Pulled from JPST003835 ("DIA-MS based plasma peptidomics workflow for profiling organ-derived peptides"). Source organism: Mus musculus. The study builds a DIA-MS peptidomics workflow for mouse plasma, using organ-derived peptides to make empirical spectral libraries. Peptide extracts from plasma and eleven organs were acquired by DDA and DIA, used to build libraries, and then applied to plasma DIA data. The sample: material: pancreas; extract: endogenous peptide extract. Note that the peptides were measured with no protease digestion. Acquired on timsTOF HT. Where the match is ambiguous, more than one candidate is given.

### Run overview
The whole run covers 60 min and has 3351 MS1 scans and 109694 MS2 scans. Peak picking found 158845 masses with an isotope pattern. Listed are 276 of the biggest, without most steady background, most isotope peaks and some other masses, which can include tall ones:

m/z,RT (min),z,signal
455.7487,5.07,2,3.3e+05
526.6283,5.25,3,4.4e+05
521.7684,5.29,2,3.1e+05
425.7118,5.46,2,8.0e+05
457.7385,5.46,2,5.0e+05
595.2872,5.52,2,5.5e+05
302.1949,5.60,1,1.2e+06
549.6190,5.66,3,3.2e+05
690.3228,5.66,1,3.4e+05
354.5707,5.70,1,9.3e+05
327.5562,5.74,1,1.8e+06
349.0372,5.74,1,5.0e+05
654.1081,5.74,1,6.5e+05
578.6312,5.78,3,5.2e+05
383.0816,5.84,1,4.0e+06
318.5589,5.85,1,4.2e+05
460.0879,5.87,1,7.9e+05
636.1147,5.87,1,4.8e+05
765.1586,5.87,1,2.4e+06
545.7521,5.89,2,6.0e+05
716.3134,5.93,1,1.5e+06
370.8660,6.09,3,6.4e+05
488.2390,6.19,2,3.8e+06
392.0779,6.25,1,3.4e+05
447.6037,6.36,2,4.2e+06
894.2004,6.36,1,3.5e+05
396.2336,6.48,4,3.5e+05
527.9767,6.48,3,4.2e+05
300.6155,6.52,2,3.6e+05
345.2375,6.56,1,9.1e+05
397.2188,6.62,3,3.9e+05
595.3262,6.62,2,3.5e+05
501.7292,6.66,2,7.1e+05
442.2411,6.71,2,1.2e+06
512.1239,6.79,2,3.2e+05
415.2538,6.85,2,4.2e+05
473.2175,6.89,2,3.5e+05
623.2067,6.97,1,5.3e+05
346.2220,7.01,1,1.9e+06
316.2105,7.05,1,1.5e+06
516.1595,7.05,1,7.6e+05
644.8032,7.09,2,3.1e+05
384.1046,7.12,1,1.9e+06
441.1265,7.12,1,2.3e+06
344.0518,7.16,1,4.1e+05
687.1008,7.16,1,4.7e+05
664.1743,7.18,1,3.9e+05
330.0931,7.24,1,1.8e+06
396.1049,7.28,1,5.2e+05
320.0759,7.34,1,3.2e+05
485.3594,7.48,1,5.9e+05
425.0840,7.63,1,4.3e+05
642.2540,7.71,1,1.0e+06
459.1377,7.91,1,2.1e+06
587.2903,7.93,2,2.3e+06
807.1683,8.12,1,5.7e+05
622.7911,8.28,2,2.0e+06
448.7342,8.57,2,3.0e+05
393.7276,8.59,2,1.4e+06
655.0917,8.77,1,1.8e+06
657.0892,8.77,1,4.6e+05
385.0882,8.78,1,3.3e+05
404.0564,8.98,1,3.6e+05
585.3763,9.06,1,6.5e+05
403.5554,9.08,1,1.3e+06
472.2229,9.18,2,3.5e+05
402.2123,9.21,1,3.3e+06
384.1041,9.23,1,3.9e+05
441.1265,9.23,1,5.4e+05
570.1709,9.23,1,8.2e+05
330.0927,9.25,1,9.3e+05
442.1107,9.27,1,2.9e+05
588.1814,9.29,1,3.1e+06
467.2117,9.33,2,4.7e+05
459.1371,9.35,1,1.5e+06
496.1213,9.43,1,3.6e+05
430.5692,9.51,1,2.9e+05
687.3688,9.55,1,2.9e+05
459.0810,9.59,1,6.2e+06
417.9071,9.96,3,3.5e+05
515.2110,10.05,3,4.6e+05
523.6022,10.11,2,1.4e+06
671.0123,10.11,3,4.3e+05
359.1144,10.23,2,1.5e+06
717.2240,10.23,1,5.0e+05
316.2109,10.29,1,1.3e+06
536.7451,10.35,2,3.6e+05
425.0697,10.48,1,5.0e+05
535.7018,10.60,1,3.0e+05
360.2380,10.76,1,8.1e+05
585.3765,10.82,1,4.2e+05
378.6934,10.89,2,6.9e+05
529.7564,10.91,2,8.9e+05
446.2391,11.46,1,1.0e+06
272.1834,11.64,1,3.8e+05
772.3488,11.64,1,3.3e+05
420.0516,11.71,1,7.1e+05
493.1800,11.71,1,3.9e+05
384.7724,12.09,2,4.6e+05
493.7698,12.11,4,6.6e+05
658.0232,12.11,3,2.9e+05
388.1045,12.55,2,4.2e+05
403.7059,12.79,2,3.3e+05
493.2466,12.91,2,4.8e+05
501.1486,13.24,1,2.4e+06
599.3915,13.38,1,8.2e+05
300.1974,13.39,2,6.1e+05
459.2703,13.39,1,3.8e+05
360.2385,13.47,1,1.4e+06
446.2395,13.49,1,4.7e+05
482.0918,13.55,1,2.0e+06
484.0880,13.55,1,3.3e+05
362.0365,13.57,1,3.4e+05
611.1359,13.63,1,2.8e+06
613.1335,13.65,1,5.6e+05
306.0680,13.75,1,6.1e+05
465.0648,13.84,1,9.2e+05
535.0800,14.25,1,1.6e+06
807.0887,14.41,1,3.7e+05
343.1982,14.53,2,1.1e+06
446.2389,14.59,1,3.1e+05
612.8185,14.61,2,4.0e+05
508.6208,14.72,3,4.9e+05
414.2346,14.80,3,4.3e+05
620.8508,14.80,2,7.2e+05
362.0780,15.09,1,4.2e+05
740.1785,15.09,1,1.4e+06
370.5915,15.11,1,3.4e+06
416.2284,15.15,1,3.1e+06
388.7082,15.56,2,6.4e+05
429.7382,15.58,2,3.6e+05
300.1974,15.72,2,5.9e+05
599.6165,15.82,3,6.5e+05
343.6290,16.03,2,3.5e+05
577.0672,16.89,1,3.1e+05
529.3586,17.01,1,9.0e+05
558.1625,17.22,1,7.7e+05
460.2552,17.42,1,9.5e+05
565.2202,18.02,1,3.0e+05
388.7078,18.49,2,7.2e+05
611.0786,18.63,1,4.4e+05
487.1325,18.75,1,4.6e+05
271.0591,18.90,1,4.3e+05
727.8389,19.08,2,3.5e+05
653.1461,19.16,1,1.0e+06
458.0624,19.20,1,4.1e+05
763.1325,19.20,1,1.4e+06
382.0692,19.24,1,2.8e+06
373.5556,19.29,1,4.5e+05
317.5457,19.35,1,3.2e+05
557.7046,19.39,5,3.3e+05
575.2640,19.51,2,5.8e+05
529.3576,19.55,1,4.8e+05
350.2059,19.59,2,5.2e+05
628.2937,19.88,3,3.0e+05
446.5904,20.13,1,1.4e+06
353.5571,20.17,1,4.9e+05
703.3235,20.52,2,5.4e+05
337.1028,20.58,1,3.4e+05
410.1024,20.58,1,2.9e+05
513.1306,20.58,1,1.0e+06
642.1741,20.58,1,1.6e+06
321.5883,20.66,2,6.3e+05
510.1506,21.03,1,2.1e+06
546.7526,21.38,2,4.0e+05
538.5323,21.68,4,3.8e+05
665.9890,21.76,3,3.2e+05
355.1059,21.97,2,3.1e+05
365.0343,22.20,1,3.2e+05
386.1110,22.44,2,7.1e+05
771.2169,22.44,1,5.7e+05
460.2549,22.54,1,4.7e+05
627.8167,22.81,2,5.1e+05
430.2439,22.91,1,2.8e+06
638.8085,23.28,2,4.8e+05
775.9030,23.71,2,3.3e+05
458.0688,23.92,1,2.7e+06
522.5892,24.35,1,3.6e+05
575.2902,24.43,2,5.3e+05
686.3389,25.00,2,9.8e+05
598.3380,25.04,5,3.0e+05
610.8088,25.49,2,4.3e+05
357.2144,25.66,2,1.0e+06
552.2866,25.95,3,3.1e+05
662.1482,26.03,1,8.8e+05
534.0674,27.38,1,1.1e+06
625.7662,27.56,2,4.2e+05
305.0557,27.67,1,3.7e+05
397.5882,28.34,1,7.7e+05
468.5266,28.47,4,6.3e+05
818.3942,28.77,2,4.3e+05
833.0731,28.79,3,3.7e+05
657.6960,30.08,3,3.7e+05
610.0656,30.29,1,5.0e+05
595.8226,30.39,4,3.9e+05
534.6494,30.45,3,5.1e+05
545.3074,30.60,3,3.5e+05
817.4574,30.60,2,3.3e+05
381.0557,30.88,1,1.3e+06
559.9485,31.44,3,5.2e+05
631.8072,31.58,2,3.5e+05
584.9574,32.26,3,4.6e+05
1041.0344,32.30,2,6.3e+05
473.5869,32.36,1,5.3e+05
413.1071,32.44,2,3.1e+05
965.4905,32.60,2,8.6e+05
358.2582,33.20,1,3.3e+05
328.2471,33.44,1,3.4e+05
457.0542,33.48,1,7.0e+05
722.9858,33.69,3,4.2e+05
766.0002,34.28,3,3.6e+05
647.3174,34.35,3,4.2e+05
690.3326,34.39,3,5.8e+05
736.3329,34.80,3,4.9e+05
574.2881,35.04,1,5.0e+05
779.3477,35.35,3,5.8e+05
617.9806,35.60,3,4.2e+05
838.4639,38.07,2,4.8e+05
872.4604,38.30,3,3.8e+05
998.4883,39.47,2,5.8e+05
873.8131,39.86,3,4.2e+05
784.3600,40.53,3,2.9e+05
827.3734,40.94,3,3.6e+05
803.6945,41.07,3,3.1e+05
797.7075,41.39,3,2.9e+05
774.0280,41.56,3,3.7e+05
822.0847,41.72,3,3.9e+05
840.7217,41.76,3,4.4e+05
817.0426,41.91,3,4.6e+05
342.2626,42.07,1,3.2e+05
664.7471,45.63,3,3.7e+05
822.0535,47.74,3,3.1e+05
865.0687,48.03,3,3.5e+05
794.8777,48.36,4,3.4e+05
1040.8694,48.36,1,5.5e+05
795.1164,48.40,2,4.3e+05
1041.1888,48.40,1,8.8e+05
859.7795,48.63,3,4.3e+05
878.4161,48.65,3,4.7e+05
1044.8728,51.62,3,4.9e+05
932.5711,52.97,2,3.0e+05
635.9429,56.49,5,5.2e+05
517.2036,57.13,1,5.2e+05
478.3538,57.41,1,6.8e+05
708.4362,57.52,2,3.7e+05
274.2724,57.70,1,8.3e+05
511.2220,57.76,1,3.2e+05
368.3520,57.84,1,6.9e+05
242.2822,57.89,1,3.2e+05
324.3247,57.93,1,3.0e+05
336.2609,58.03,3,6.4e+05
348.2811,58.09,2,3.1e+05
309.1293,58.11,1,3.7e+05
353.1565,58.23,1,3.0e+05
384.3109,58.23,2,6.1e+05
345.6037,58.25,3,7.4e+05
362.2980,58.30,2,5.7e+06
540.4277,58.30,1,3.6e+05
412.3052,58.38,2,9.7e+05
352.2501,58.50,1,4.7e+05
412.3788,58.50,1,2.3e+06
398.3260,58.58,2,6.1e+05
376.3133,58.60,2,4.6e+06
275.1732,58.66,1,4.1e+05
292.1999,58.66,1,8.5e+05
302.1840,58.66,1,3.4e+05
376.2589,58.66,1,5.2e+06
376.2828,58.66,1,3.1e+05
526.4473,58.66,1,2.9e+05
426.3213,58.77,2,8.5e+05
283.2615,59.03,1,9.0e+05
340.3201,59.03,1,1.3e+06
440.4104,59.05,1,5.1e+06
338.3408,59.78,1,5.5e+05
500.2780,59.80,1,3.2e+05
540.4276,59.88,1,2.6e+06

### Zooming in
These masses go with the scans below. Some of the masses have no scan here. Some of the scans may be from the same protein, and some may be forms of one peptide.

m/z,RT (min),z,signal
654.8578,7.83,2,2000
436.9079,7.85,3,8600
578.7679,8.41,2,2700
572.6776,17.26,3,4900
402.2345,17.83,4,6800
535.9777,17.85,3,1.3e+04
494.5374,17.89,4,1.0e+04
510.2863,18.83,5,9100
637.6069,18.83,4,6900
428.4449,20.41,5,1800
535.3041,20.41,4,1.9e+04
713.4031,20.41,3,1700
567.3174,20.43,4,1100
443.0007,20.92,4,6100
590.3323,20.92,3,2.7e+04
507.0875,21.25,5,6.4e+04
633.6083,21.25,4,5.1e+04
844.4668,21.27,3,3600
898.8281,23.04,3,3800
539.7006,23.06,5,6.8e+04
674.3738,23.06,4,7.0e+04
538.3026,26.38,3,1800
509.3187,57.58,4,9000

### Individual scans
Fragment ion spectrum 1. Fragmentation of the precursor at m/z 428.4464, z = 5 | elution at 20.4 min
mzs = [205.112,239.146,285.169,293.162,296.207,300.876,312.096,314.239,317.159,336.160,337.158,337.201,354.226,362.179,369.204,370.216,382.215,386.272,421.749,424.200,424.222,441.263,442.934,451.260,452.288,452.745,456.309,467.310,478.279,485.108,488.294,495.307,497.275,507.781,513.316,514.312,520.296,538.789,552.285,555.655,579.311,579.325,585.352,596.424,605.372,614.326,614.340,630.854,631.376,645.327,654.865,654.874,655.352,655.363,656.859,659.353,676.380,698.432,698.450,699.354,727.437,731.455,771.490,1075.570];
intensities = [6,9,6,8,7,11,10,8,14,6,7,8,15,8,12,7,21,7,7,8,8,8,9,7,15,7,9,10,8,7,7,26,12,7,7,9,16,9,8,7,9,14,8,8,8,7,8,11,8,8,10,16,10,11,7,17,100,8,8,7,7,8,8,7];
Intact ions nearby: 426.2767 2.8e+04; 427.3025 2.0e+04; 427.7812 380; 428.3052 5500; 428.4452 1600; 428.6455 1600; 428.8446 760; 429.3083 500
Possible sequences:
1. NVRALYIKSTMGKPQRLY 90%
Protein: Large ribosomal subunit protein uL1 (Rpl10a, P53026)
Fragment matches:
370.216,b3
424.222,b4-NH3
441.263,b4
451.260,y3
495.307,int. PQRL
514.312,b9-H2O(2+)
538.789,y9-NH3(2+)
579.325,y4
630.854,b11-NH3(2+)
654.865,y11(2+)
655.363,y11(2+) M+1
659.353,y5-NH3
676.380,y5
1075.570,y9-H2O

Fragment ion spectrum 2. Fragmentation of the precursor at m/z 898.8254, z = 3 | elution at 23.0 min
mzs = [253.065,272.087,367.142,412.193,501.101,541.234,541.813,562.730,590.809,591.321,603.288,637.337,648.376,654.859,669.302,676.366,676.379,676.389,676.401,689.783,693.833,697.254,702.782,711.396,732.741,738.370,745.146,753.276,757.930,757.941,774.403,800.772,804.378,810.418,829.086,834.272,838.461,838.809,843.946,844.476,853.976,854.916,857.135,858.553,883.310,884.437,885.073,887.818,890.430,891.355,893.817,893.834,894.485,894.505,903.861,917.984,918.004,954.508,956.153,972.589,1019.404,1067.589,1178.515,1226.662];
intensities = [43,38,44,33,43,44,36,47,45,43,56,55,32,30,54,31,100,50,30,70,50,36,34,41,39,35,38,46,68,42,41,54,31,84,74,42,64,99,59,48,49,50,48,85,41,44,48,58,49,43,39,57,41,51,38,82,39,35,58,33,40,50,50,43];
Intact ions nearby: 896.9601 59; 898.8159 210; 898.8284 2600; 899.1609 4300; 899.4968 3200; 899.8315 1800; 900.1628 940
Possible sequences:
1. KNWQNVRALYIKSTMGKPQRLY 60%
Protein: Large ribosomal subunit protein uL1 (Rpl10a, P53026), if the peptide is right
Fragment matches:
412.193,b3-NH3
590.809,y10(2+)
637.337,b10(2+)
654.859,y11(2+)
676.379,y5
711.396,y12(2+)
757.930,b12(2+)
1226.662,y20(2+)

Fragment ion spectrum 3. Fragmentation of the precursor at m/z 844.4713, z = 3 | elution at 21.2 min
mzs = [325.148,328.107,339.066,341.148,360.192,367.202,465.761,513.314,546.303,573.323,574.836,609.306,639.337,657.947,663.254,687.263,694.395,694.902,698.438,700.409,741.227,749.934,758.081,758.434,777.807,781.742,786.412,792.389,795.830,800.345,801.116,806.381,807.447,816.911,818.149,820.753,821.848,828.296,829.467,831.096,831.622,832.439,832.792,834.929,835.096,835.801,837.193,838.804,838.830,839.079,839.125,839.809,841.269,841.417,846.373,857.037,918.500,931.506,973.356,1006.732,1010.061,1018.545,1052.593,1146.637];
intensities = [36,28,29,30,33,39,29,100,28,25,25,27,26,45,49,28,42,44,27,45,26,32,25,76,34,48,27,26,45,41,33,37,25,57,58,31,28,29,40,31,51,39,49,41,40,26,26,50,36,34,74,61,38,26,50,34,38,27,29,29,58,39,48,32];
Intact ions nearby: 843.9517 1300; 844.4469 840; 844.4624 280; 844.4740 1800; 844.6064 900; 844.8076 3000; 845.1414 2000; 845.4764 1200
Possible sequences:
1. KNWQNVRALYIKSTMGKPQRL 90%
Protein: Large ribosomal subunit protein uL1 (Rpl10a, P53026)
Fragment matches:
465.761,y8(2+)
513.314,y4
573.323,y10(2+)
698.438,y6
829.467,y7
838.804,prec-NH3(3+)
1010.061,b17(2+)

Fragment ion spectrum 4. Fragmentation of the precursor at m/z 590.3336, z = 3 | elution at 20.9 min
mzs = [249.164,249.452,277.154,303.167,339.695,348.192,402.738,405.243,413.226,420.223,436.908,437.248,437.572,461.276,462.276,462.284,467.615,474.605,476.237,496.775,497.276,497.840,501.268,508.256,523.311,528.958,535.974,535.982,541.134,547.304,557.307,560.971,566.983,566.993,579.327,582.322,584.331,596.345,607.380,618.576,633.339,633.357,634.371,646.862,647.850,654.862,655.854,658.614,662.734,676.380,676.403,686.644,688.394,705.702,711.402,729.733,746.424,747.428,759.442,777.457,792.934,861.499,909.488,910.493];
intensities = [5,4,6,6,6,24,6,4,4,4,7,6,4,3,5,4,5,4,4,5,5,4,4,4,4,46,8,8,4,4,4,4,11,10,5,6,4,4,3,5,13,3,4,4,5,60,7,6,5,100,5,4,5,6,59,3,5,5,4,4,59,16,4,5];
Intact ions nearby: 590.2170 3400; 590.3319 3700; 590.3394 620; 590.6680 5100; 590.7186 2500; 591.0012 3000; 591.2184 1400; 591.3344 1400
Relative to scan 1, this peptide measures about 369.22 Da lighter. Recurring here: scan 1's y4, y5 and y11(2+).
Possible sequences:
1. ALYIKSTMGKPQRLY 99%
Protein: Large ribosomal subunit protein uL1 (Rpl10a, P53026)
Fragment matches:
277.154,y2-H2O
348.192,b3
402.738,y6(2+)
461.276,b4
474.605,y12(3+)
496.775,y8(2+)
497.276,y8(2+) M+1
528.958,y13(3+)
547.304,b10(2+)
579.327,y4
584.331,prec-H2O(3+)
654.862,y11(2+)
676.380,y5
676.403,b6
711.402,y12(2+)
759.442,b7-H2O
777.457,b7
792.934,y13(2+)
861.499,y7

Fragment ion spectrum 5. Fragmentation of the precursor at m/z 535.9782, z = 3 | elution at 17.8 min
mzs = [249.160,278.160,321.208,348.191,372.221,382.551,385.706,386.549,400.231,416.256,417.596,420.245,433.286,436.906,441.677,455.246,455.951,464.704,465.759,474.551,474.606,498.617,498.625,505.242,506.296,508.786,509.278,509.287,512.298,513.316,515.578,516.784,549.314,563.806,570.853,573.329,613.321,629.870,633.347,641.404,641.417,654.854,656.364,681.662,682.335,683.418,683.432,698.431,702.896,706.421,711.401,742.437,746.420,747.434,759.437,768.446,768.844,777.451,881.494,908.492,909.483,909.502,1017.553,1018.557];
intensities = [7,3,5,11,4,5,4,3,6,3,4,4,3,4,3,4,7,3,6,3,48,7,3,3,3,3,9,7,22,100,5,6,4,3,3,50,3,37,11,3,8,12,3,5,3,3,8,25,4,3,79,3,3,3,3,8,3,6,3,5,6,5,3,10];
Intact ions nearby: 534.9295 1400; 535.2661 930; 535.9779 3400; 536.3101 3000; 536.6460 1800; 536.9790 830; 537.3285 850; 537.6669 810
Relative to scan 4, the neutral mass is about 163.07 Da lighter. Shared peaks include that scan's b3 and b7. Shifted by that mass, divided by the ion's charge: that scan's y5 to 513.316 (y4 here), y6(2+) to 321.208 (y5(2+) here), y7 to 698.431 (y6 here), y11(2+) to 573.329 (y10(2+) here), y12(2+) to 629.870 (y11(2+) here).
Possible sequences:
1. ALYIKSTMGKPQRL 99%
Protein: Large ribosomal subunit protein uL1 (Rpl10a, P53026)
Fragment matches:
321.208,y5(2+)
348.191,b3
420.245,y11(3+)
465.759,y8(2+)
474.606,y12(3+)
509.278,y9(2+)
512.298,y13(3+)
513.316,y4
573.329,y10(2+)
629.870,y11(2+)
641.404,y5
698.431,y6
711.401,y12(2+)
759.437,b7-H2O
777.451,b7
908.492,b8
909.502,b8 M+1
1017.553,y9

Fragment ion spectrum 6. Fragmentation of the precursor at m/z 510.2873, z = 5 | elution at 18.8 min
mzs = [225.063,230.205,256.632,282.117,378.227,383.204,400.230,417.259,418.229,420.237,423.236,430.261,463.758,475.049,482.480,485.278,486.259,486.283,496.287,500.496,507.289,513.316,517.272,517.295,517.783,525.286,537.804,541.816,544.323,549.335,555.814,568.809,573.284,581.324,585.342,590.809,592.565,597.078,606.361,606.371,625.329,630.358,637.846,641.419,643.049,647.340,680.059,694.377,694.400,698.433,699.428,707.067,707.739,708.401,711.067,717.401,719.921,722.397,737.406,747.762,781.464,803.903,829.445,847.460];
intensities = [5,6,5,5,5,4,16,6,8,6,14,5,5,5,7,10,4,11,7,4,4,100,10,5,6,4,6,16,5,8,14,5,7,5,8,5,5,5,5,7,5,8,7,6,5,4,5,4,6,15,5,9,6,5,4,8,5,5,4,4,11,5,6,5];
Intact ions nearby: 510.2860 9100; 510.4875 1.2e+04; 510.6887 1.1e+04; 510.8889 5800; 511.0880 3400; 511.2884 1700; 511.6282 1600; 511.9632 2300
Compared with scan 3, this peptide measures about 16.01 Da heavier. Recurring here: that scan's y4 and y6. Moved by the same mass, divided by the ion's charge: that scan's y10(2+) to 581.324.
Possible sequences:
1. KNWQNVRALYIKSTM(+15.99)GKPQRL 90%
Protein: Large ribosomal subunit protein uL1 (Rpl10a, P53026)
Fragment matches:
423.236,y7(2+)
463.758,b7(2+)
485.278,y9-CH4SO(2+)
496.287,y4-NH3
513.316,y4
517.272,y9(2+)
555.814,b9(2+)
581.324,y10(2+)
641.419,y5
698.433,y6
707.067,y18(3+)

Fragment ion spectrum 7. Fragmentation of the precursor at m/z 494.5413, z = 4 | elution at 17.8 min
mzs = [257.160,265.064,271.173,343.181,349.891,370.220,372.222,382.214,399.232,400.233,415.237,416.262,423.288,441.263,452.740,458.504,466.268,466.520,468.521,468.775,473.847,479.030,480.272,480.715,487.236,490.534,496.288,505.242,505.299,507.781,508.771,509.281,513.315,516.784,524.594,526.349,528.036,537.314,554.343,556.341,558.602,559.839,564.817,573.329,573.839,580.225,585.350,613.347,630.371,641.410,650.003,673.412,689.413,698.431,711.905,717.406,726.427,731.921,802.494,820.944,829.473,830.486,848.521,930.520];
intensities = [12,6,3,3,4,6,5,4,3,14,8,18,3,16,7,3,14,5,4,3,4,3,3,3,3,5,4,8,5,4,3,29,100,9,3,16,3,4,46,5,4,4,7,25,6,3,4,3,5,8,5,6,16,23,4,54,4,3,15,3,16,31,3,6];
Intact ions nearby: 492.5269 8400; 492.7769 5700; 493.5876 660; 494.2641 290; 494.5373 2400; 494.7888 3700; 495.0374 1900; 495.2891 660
Relative to scan 1, the neutral mass is about 163.06 Da lighter. The peaks in common include that scan's b3 and b4. Moved by the same mass, divided by the ion's charge: that scan's y4 to 416.262 (y3 here), y5 to 513.315 (y4 here), y11(2+) to 573.329 (y10(2+) here).
Possible sequences:
1. NVRALYIKSTMGKPQRL 99%
Protein: Large ribosomal subunit protein uL1 (Rpl10a, P53026)
Fragment matches:
257.160,y4(2+)
271.173,y2-NH3
370.220,b3
399.232,y3-NH3
415.237,y7(2+)
416.262,y3
441.263,b4
496.288,y4-NH3
509.281,y9(2+)
513.315,y4
526.349,a5
537.314,b5-NH3
554.343,b5
564.817,y10-NH3(2+)
573.329,y10(2+)
573.839,b10(2+)
641.410,y5
689.413,a6
698.431,y6
717.406,b6
731.921,b13(2+)
802.494,a7
829.473,y7
830.486,b7
930.520,y8

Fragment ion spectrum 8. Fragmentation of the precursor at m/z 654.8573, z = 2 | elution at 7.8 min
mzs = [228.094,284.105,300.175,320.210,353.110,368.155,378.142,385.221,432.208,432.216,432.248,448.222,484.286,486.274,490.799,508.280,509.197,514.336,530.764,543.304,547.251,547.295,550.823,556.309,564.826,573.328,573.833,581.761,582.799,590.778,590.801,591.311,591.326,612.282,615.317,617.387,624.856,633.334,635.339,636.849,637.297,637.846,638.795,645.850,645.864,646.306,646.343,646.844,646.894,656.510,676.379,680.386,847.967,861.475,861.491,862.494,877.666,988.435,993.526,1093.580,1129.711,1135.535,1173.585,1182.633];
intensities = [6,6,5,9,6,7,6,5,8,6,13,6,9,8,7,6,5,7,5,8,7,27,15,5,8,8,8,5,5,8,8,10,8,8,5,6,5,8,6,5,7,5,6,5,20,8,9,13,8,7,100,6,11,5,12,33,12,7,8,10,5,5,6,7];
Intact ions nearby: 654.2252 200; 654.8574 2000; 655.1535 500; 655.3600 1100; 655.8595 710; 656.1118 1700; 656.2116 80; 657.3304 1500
Possible sequences:
1. KSTMGKPQRLY 90%
Protein: Large ribosomal subunit protein uL1 (Rpl10a, P53026)
Fragment matches:
448.222,b4
547.295,y9(2+)
590.801,y10(2+)
633.334,b6
645.850,prec-H2O(2+)
646.343,prec-NH3(2+)
646.844,prec-NH3(2+) M+1
676.379,y5
861.491,y7
1093.580,y9

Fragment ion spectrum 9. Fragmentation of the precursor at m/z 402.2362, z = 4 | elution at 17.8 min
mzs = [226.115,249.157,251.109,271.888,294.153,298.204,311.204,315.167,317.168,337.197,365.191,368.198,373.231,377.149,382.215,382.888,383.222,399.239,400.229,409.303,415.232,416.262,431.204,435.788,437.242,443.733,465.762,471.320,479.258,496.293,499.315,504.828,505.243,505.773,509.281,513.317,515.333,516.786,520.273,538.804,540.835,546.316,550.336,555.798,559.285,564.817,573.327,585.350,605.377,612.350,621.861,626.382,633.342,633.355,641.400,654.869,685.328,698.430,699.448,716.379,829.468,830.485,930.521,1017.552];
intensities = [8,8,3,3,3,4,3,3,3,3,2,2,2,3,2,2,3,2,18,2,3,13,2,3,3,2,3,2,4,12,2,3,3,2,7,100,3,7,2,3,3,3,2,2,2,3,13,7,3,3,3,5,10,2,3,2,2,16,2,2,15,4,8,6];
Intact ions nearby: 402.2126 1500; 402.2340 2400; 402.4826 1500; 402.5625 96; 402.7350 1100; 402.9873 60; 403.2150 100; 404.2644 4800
Same neutral mass as scan 5, in a different charge state and at about the same time. The peaks in common include that scan's y4, y5, y6, y8(2+), y9, y9(2+) and y10(2+).
Possible sequences:
1. ALYIKSTMGKPQRL 99%
Protein: Large ribosomal subunit protein uL1 (Rpl10a, P53026)
Fragment matches:
377.149,int. STMG
399.239,y3-NH3
415.232,y7(2+)
416.262,y3
465.762,y8(2+)
496.293,y4-NH3
509.281,y9(2+)
513.317,y4
538.804,b10-NH3(2+)
564.817,y10-NH3(2+)
573.327,y10(2+)
641.400,y5
698.430,y6
829.468,y7
930.521,y8
1017.552,y9

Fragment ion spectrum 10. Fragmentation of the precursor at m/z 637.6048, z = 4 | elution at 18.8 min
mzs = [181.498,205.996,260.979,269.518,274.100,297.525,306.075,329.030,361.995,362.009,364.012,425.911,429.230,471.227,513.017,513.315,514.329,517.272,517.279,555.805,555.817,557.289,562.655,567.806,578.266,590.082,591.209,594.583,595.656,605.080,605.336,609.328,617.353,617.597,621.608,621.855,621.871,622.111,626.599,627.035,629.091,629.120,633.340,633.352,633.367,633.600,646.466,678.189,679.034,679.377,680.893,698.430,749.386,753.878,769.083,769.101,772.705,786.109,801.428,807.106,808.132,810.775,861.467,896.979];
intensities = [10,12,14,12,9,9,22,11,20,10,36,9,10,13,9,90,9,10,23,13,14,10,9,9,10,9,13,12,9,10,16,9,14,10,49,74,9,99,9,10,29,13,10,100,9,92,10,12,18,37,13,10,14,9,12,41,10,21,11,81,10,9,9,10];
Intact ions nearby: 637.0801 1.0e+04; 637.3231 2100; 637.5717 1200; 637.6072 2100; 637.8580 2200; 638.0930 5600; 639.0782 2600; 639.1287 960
The same neutral mass as scan 6, in a different charge state and at about the same time. Shared peaks include scan 6's b9(2+), y4, y6 and y9(2+).
Possible sequences:
1. KNWQNVRALYIKSTM(+15.99)GKPQRL 90%
Protein: Large ribosomal subunit protein uL1 (Rpl10a, P53026)
Fragment matches:
429.230,b3
513.315,y4
517.279,y9(2+)
555.817,b9(2+)
557.289,b4
621.608,prec-CH4SO(4+)
621.855,prec-CH4SO(4+) M+1
622.111,prec-CH4SO(4+) M+2
633.352,prec-NH3(4+)
633.600,prec-NH3(4+) M+1
679.034,b17(3+)
698.430,y6
769.083,y19(3+)
807.106,y20(3+)

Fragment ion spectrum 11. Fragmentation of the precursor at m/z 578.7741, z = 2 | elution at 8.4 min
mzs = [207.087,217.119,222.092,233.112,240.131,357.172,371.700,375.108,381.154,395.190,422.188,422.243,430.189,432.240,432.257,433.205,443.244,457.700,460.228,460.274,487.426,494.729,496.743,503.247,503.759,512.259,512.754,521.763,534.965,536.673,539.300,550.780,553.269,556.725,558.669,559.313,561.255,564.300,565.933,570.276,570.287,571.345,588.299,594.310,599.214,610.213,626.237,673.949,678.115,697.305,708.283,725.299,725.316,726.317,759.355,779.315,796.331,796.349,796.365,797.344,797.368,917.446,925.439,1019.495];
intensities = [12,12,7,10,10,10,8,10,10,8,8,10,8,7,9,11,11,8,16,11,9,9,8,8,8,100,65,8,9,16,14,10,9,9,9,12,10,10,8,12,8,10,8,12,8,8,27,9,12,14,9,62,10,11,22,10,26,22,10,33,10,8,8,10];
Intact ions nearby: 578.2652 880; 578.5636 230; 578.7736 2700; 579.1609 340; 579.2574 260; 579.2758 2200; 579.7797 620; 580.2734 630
Possible sequences:
1. HNENMVAKVD 99%
Protein: Large ribosomal subunit protein uL1 (Rpl10a, P53026)
Fragment matches:
233.112,y2
381.154,b3
432.240,y4
503.247,b9-H2O(2+)
512.259,b9(2+)
626.237,b5
708.283,b6-NH3
725.299,b6
779.315,b7-NH3
796.349,b7
1019.495,y9

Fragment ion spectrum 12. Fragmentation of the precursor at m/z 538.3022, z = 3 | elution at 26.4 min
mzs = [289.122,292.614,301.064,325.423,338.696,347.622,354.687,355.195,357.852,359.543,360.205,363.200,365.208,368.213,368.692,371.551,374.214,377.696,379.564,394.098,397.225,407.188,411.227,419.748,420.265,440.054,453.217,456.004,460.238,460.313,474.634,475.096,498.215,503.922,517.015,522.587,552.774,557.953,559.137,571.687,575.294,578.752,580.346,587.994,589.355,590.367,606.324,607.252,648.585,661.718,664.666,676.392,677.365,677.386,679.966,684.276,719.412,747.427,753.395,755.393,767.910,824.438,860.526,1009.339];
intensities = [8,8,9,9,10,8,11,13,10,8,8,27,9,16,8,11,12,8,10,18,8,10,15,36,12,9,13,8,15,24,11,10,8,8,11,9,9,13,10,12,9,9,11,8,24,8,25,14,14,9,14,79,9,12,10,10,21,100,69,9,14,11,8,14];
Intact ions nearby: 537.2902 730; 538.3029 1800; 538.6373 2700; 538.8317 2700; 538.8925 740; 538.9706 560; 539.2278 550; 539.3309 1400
Possible sequences:
1. KKYDAFLASESLIK 99%
Protein: Large ribosomal subunit protein uL1 (Rpl10a, P53026)
Fragment matches:
338.696,y6(2+)
365.208,y7-H2O(2+)
368.692,b6-NH3(2+)
374.214,y7(2+)
420.265,b3
460.313,y4
589.355,y5
606.324,b5
676.392,y6
677.365,b12(2+)
747.427,y7
753.395,b6

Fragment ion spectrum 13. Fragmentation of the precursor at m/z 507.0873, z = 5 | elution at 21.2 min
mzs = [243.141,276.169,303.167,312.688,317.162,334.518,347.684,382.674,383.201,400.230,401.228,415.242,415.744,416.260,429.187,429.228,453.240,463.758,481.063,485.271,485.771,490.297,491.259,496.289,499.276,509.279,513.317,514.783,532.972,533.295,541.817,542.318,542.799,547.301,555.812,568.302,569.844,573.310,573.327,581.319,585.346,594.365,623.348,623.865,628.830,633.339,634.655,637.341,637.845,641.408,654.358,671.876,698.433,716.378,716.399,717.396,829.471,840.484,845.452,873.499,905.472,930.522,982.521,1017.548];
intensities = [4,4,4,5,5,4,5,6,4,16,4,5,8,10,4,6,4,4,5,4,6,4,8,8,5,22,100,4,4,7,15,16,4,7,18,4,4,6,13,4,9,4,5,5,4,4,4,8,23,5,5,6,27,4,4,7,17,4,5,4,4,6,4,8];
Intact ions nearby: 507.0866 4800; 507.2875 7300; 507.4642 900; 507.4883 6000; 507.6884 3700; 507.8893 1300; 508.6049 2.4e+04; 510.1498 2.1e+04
The same neutral mass as scan 3, at another charge and at about the same time. Recurring here: scan 3's y4, y6, y7 and y10(2+).
Possible sequences:
1. KNWQNVRALYIKSTMGKPQRL 99%
Protein: Large ribosomal subunit protein uL1 (Rpl10a, P53026)
Fragment matches:
243.141,b2
317.162,int. MGK
401.228,a3
415.242,y7(2+)
416.260,y3
429.187,int. NWQ
429.228,b3
463.758,b7(2+)
496.289,y4-NH3
499.276,b8(2+)
509.279,y9(2+)
513.317,y4
547.301,b9-NH3(2+)
555.812,b9(2+)
573.327,y10(2+)
628.830,b10-NH3(2+)
637.341,b10(2+)
641.408,y5
698.433,y6
829.471,y7
930.522,y8
1017.548,y9

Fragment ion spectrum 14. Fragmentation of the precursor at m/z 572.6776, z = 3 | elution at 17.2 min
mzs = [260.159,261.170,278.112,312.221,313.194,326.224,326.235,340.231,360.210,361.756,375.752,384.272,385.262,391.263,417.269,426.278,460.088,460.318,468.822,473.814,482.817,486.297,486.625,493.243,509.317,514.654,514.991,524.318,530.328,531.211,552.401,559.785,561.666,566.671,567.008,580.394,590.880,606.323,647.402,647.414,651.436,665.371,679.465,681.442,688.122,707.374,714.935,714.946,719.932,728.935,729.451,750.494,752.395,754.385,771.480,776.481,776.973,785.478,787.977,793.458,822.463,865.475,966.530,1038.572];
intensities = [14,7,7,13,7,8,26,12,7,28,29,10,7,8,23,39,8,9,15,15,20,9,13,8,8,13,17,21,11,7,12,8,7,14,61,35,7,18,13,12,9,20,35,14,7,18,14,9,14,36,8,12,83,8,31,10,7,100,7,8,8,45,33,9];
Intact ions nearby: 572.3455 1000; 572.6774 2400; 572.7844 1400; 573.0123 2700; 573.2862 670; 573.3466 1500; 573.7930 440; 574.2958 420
Possible sequences:
1. VRKPVVATISKGGYLQ 99%
Protein: Cystine/glutamate transporter (Slc7a11, Q9WTR6)
Fragment matches:
260.159,y2
278.112,int. GGY
340.231,b6(2+)
375.752,b7(2+)
384.272,b3
417.269,b8-H2O(2+)
426.278,b8(2+)
473.814,b9-H2O(2+)
482.817,b9(2+)
552.401,a5
566.671,prec-H2O(3+)
567.008,prec-NH3(3+)
580.394,b5
647.402,b13(2+)
665.371,y6
679.465,b6
719.932,b14-H2O(2+)
728.935,b14(2+)
750.494,b7
752.395,y7
776.481,b15-H2O(2+)
776.973,b15-NH3(2+)
785.478,b15(2+)
865.475,y8
966.530,y9

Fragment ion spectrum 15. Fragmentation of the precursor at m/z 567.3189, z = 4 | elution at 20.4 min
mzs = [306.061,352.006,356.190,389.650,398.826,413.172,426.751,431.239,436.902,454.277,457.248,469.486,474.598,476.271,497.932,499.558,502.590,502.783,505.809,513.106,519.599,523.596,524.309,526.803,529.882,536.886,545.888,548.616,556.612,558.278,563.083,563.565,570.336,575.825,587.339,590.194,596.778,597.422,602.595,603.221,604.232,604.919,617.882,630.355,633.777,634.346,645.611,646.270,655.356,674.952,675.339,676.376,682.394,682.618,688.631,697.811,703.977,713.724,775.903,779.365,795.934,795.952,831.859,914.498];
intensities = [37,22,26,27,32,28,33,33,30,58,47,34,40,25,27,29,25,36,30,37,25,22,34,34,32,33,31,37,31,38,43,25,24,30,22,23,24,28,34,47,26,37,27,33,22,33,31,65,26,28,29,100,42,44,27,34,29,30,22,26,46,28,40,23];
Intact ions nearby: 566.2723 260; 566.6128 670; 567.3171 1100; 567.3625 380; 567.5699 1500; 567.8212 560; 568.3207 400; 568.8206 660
Against scan 4, this peptide measures about 497.27 Da heavier. Shared peaks include scan 4's y5 and y12(3+). Moved by the same mass, divided by the ion's charge: that scan's b10(2+) to 795.952 (b14(2+) here).
Possible sequences:
1. QNVRALYIKSTMGKPQRLY 90%
Protein: Large ribosomal subunit protein uL1 (Rpl10a, P53026)
Fragment matches:
436.902,y11(3+)
474.598,y12(3+)
587.339,b10(2+)
676.376,y5
682.394,b6
795.952,b14(2+)

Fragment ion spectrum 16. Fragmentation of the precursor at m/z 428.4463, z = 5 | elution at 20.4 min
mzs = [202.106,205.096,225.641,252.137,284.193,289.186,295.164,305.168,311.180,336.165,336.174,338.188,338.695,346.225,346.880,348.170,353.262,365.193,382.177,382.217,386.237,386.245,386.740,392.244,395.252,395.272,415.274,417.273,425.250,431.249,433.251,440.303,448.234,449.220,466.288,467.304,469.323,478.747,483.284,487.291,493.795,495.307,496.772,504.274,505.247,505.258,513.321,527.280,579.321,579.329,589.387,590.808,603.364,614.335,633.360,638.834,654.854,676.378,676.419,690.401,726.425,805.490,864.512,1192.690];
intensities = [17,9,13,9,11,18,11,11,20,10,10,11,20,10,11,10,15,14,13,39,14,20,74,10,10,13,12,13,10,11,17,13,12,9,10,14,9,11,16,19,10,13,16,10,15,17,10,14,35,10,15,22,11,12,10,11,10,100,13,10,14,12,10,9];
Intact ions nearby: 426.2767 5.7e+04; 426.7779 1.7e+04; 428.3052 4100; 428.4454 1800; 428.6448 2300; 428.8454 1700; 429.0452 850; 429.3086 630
Same precursor as scan 1 and at about the same time. Recurring here: that scan's y4, y5 and y11(2+).
Possible sequences:
1. NVRALYIKSTMGKPQRLY 90%
Protein: Large ribosomal subunit protein uL1 (Rpl10a, P53026)
Fragment matches:
295.164,y2
338.695,y5(2+)
365.193,y9(3+)
382.217,int. PQR
431.249,y7(2+)
433.251,y3-H2O
496.772,y8(2+)
579.321,y4
590.808,y10(2+)
654.854,y11(2+)
676.378,y5

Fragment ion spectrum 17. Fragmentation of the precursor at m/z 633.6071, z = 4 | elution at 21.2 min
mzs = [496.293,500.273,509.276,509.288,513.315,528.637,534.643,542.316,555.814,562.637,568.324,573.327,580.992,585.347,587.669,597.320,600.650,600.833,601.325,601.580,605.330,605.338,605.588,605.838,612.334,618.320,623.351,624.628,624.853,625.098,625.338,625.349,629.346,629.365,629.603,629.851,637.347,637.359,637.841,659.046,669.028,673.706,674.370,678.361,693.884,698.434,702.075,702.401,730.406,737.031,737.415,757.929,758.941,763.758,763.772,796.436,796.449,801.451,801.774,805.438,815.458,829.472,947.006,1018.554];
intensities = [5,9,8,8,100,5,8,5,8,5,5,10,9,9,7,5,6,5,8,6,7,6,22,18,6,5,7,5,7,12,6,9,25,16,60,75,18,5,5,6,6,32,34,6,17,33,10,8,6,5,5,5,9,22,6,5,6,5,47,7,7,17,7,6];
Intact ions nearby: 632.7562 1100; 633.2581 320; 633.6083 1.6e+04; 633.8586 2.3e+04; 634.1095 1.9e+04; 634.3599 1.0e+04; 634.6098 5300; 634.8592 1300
Same neutral mass as scan 13, in a different charge state and at about the same time. Recurring here: that scan's b9(2+), b10(2+), y4, y6, y7, y9(2+) and y10(2+).
Possible sequences:
1. KNWQNVRALYIKSTMGKPQRL 99%
Protein: Large ribosomal subunit protein uL1 (Rpl10a, P53026)
Fragment matches:
496.293,y4-NH3
500.273,y9-H2O(2+)
509.276,y9(2+)
513.315,y4
534.643,b13(3+)
555.814,b9(2+)
568.324,b14(3+)
573.327,y10(2+)
601.580,y20(4+)
629.346,prec-NH3(4+)
629.603,prec-NH3(4+) M+1
629.851,prec-NH3(4+) M+2
637.347,b10(2+)
659.046,y17(3+)
673.706,b17(3+)
693.884,b11(2+)
698.434,y6
702.401,y12-H2O(2+)
757.929,b12(2+)
758.941,y13-H2O(2+)
763.758,y19(3+)
801.451,b13(2+)
801.774,y20(3+)
829.472,y7

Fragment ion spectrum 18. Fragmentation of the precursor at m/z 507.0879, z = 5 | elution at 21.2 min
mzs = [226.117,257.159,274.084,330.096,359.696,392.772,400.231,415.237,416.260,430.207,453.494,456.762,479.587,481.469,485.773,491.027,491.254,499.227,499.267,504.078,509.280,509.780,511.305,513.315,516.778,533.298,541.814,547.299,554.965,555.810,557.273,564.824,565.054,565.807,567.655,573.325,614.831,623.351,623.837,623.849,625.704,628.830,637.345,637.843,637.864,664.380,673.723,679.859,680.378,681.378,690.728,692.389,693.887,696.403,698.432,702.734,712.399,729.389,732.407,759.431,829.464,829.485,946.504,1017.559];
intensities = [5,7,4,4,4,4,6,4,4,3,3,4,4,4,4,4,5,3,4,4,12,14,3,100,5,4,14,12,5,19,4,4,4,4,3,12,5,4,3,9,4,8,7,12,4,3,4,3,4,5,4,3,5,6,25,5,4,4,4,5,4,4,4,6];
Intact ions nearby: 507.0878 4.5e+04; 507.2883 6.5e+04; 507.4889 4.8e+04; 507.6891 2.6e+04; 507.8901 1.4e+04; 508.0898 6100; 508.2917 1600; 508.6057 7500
The same precursor as scan 13 and at about the same time. The peaks in common include scan 13's y3, y4, y6, y7, y7(2+), y9, y9(2+) and y10(2+).
Possible sequences:
1. KNWQNVRALYIKSTMGKPQRL 99%
Protein: Large ribosomal subunit protein uL1 (Rpl10a, P53026)
Fragment matches:
226.117,b2-NH3
257.159,y4(2+)
415.237,y7(2+)
416.260,y3
456.762,y8-H2O(2+)
481.469,y20(5+)
499.267,b8(2+)
509.280,y9(2+)
509.780,y9(2+) M+1
513.315,y4
547.299,b9-NH3(2+)
555.810,b9(2+)
557.273,b4
564.824,y10-NH3(2+)
573.325,y10(2+)
628.830,b10-NH3(2+)
637.345,b10(2+)
693.887,b11(2+)
698.432,y6
759.431,y13-NH3(2+)
829.464,y7
1017.559,y9

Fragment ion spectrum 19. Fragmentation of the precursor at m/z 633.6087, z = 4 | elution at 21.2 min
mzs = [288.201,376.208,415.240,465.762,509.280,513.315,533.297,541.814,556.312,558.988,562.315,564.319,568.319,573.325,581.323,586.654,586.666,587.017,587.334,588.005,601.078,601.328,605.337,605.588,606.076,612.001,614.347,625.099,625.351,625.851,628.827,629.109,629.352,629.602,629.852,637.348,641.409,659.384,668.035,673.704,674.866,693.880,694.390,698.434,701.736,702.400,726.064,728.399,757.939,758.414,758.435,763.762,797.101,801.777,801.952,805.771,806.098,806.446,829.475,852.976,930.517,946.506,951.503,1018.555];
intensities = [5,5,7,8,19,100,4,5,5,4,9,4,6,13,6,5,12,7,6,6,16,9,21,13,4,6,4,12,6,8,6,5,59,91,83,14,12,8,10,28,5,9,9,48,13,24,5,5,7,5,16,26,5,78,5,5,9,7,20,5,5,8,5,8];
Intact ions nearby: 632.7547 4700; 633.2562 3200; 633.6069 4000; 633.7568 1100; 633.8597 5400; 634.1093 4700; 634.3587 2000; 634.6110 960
The same neutral mass as scan 18, at another charge and at about the same time. Recurring here: that scan's b10(2+), b11(2+), y4, y6, y7, y7(2+), y9(2+) and y10(2+).
Possible sequences:
1. KNWQNVRALYIKSTMGKPQRL 99%
Protein: Large ribosomal subunit protein uL1 (Rpl10a, P53026)
Fragment matches:
288.201,y2
415.240,y7(2+)
465.762,y8(2+)
509.280,y9(2+)
513.315,y4
564.319,y10-H2O(2+)
568.319,b14(3+)
573.325,y10(2+)
588.005,y15(3+)
612.001,b15(3+)
628.827,b10-NH3(2+)
629.109,prec-H2O(4+)
629.352,prec-NH3(4+)
629.602,prec-NH3(4+) M+1
629.852,prec-NH3(4+) M+2
637.348,b10(2+)
641.409,y5
673.704,b17(3+)
693.880,b11(2+)
698.434,y6
701.736,y18(3+)
702.400,y12-H2O(2+)
757.939,b12(2+)
763.762,y19(3+)
801.777,y20(3+)
829.475,y7
930.517,y8

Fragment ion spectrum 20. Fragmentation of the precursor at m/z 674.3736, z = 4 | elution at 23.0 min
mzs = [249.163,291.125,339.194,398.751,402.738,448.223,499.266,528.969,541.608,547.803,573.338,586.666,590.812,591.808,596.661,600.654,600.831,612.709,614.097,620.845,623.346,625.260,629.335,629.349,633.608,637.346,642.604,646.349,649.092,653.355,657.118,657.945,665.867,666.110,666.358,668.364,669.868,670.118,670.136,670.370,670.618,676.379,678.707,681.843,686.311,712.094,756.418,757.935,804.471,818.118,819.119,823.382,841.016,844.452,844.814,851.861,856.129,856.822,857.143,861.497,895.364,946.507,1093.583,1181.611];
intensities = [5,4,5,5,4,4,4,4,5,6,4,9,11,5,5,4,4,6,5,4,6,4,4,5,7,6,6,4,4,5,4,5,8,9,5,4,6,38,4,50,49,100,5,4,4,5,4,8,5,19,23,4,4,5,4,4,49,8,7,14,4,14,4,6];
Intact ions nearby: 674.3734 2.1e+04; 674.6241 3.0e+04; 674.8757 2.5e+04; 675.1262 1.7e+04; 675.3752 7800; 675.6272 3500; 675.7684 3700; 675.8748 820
Relative to scan 19, this peptide measures about 163.06 Da heavier. The peaks in common include that scan's b10(2+) and b12(2+). Moved by the same mass, divided by the ion's charge: that scan's y4 to 676.379 (y5 here), y5 to 804.471 (y6 here), y6 to 861.497 (y7 here), y8 to 1093.583 (y9 here), y9(2+) to 590.812 (y10(2+) here).
Possible sequences:
1. KNWQNVRALYIKSTMGKPQRLY 90%
Protein: Large ribosomal subunit protein uL1 (Rpl10a, P53026)
Fragment matches:
402.738,y6(2+)
448.223,int. KSTM
499.266,b8(2+)
590.812,y10(2+)
637.346,b10(2+)
646.349,y11-NH3(2+)
669.868,prec-H2O(4+)
670.118,prec-NH3(4+)
670.370,prec-NH3(4+) M+1
670.618,prec-NH3(4+) M+2
676.379,y5
757.935,b12(2+)
804.471,y6
818.118,y20(3+)
856.129,y21(3+)
861.497,y7
1093.583,y9

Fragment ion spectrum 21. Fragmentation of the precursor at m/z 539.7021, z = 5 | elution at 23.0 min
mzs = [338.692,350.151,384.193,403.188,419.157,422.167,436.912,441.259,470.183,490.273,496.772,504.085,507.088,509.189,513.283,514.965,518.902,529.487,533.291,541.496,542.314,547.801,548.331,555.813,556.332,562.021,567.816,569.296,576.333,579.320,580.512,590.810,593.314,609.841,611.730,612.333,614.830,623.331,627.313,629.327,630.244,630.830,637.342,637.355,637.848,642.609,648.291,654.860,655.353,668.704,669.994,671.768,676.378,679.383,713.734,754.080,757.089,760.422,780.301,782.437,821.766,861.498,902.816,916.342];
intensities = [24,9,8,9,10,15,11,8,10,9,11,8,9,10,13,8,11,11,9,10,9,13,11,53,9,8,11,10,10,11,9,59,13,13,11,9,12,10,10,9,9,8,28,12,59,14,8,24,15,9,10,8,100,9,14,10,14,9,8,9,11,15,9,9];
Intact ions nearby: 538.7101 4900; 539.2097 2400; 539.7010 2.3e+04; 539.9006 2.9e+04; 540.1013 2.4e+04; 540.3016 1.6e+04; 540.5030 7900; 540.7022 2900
Same neutral mass as scan 20, in a different charge state and at about the same time. The peaks in common include scan 20's b10(2+), y5, y7 and y10(2+).
Possible sequences:
1. KNWQNVRALYIKSTMGKPQRLY 90%
Protein: Large ribosomal subunit protein uL1 (Rpl10a, P53026)
Fragment matches:
338.692,y5(2+)
436.912,y11(3+)
441.259,int. NVRA
490.273,b8-H2O(2+)
496.772,y8(2+)
555.813,b9(2+)
579.320,y4
590.810,y10(2+)
637.342,b10(2+)
654.860,y11(2+)
676.378,y5
861.498,y7

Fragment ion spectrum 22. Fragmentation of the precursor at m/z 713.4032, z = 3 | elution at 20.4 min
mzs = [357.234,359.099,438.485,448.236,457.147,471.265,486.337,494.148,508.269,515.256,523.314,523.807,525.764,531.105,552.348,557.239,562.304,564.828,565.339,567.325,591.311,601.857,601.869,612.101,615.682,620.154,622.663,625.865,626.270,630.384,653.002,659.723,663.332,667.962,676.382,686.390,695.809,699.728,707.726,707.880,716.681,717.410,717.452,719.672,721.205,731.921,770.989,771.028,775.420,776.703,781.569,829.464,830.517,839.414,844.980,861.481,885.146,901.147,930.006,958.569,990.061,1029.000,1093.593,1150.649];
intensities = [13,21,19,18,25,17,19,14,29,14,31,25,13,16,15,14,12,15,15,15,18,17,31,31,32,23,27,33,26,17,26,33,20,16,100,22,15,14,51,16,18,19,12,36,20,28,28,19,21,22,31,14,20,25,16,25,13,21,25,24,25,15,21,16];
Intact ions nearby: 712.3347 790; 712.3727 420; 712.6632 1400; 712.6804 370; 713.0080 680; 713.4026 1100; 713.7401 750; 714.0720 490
Against scan 15, this peptide measures about 128.06 Da lighter. Shared peaks include that scan's y5. Moved by the same mass, divided by the ion's charge: scan 15's b10(2+) to 523.314 (b9(2+) here), b14(2+) to 731.921 (b13(2+) here).
Possible sequences:
1. NVRALYIKSTMGKPQRLY 90%
Protein: Large ribosomal subunit protein uL1 (Rpl10a, P53026)
Fragment matches:
523.314,b9(2+)
562.304,y4-NH3
564.828,b10-H2O(2+)
676.382,y5
707.726,prec-NH3(3+)
717.410,b6
731.921,b13(2+)
861.481,y7
958.569,b8
1093.593,y9

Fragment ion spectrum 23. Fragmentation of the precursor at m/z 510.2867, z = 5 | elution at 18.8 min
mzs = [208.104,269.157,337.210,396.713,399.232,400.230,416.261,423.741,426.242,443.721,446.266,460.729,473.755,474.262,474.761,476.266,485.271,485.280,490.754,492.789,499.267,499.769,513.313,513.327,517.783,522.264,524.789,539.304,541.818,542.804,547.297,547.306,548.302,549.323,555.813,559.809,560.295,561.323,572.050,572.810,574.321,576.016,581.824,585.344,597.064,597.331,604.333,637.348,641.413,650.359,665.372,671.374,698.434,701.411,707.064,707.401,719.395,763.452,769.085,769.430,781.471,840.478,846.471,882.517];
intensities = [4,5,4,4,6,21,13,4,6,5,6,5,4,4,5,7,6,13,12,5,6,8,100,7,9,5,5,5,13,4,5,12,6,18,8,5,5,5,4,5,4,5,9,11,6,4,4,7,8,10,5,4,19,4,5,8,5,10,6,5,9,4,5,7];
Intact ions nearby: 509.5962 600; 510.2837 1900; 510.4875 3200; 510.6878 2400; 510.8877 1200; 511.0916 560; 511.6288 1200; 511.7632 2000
The same precursor as scan 6 and at about the same time. Shared peaks include that scan's b9(2+), y4, y5, y6 and y18(3+).
Possible sequences:
1. KNWQNVRALYIKSTM(+15.99)GKPQRL 99%
Protein: Large ribosomal subunit protein uL1 (Rpl10a, P53026)
Fragment matches:
399.232,y3-NH3
416.261,y3
473.755,y8(2+)
490.754,b8-NH3(2+)
499.267,b8(2+)
513.313,y4
547.297,b9-NH3(2+)
555.813,b9(2+)
572.810,y10-NH3(2+)
637.348,b10(2+)
641.413,y5
698.434,y6
707.064,y18(3+)
707.401,y18(3+) M+1
719.395,y12(2+)
769.085,y19(3+)
781.471,y7-CH4SO
882.517,y8-CH4SO

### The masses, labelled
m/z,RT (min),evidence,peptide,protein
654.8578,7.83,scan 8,KSTMGKPQRLY,Rpl10a
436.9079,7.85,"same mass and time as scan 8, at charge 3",KSTMGKPQRLY,Rpl10a
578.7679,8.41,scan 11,HNENMVAKVD,Rpl10a
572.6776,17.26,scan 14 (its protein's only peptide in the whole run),VRKPVVATISKGGYLQ,Slc7a11 (rests on one peptide)
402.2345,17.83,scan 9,ALYIKSTMGKPQRL,Rpl10a
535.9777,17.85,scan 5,ALYIKSTMGKPQRL,Rpl10a
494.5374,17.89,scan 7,NVRALYIKSTMGKPQRL,Rpl10a
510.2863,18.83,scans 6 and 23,KNWQNVRALYIKSTM(+15.99)GKPQRL,Rpl10a
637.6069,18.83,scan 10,KNWQNVRALYIKSTM(+15.99)GKPQRL,Rpl10a
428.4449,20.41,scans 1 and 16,NVRALYIKSTMGKPQRLY,Rpl10a
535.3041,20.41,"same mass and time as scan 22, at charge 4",NVRALYIKSTMGKPQRLY,Rpl10a
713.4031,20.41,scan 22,NVRALYIKSTMGKPQRLY,Rpl10a
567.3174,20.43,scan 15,QNVRALYIKSTMGKPQRLY,Rpl10a
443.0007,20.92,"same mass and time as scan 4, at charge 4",ALYIKSTMGKPQRLY,Rpl10a
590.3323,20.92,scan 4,ALYIKSTMGKPQRLY,Rpl10a
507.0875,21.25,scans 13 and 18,KNWQNVRALYIKSTMGKPQRL,Rpl10a
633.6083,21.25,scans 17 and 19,KNWQNVRALYIKSTMGKPQRL,Rpl10a
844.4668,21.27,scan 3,KNWQNVRALYIKSTMGKPQRL,Rpl10a
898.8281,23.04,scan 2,KNWQNVRALYIKSTMGKPQRLY (uncertain),"Rpl10a, if the peptide is right"
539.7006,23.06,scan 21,KNWQNVRALYIKSTMGKPQRLY,Rpl10a
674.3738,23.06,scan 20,KNWQNVRALYIKSTMGKPQRLY,Rpl10a
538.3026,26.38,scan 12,KKYDAFLASESLIK,Rpl10a
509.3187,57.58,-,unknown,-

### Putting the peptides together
- Scans 1, 3, 4, 5, 6, 7, 8, 9, 10, 11, 12, 13, 15, 16, 17, 18, 19, 20, 21, 22 and 23: 10 peptides of Large ribosomal subunit protein uL1 (Rpl10a, P53026). These scans cover residues 105-118, 140-149 and 196-217 of its 217 residues. Scan 2 may belong here too.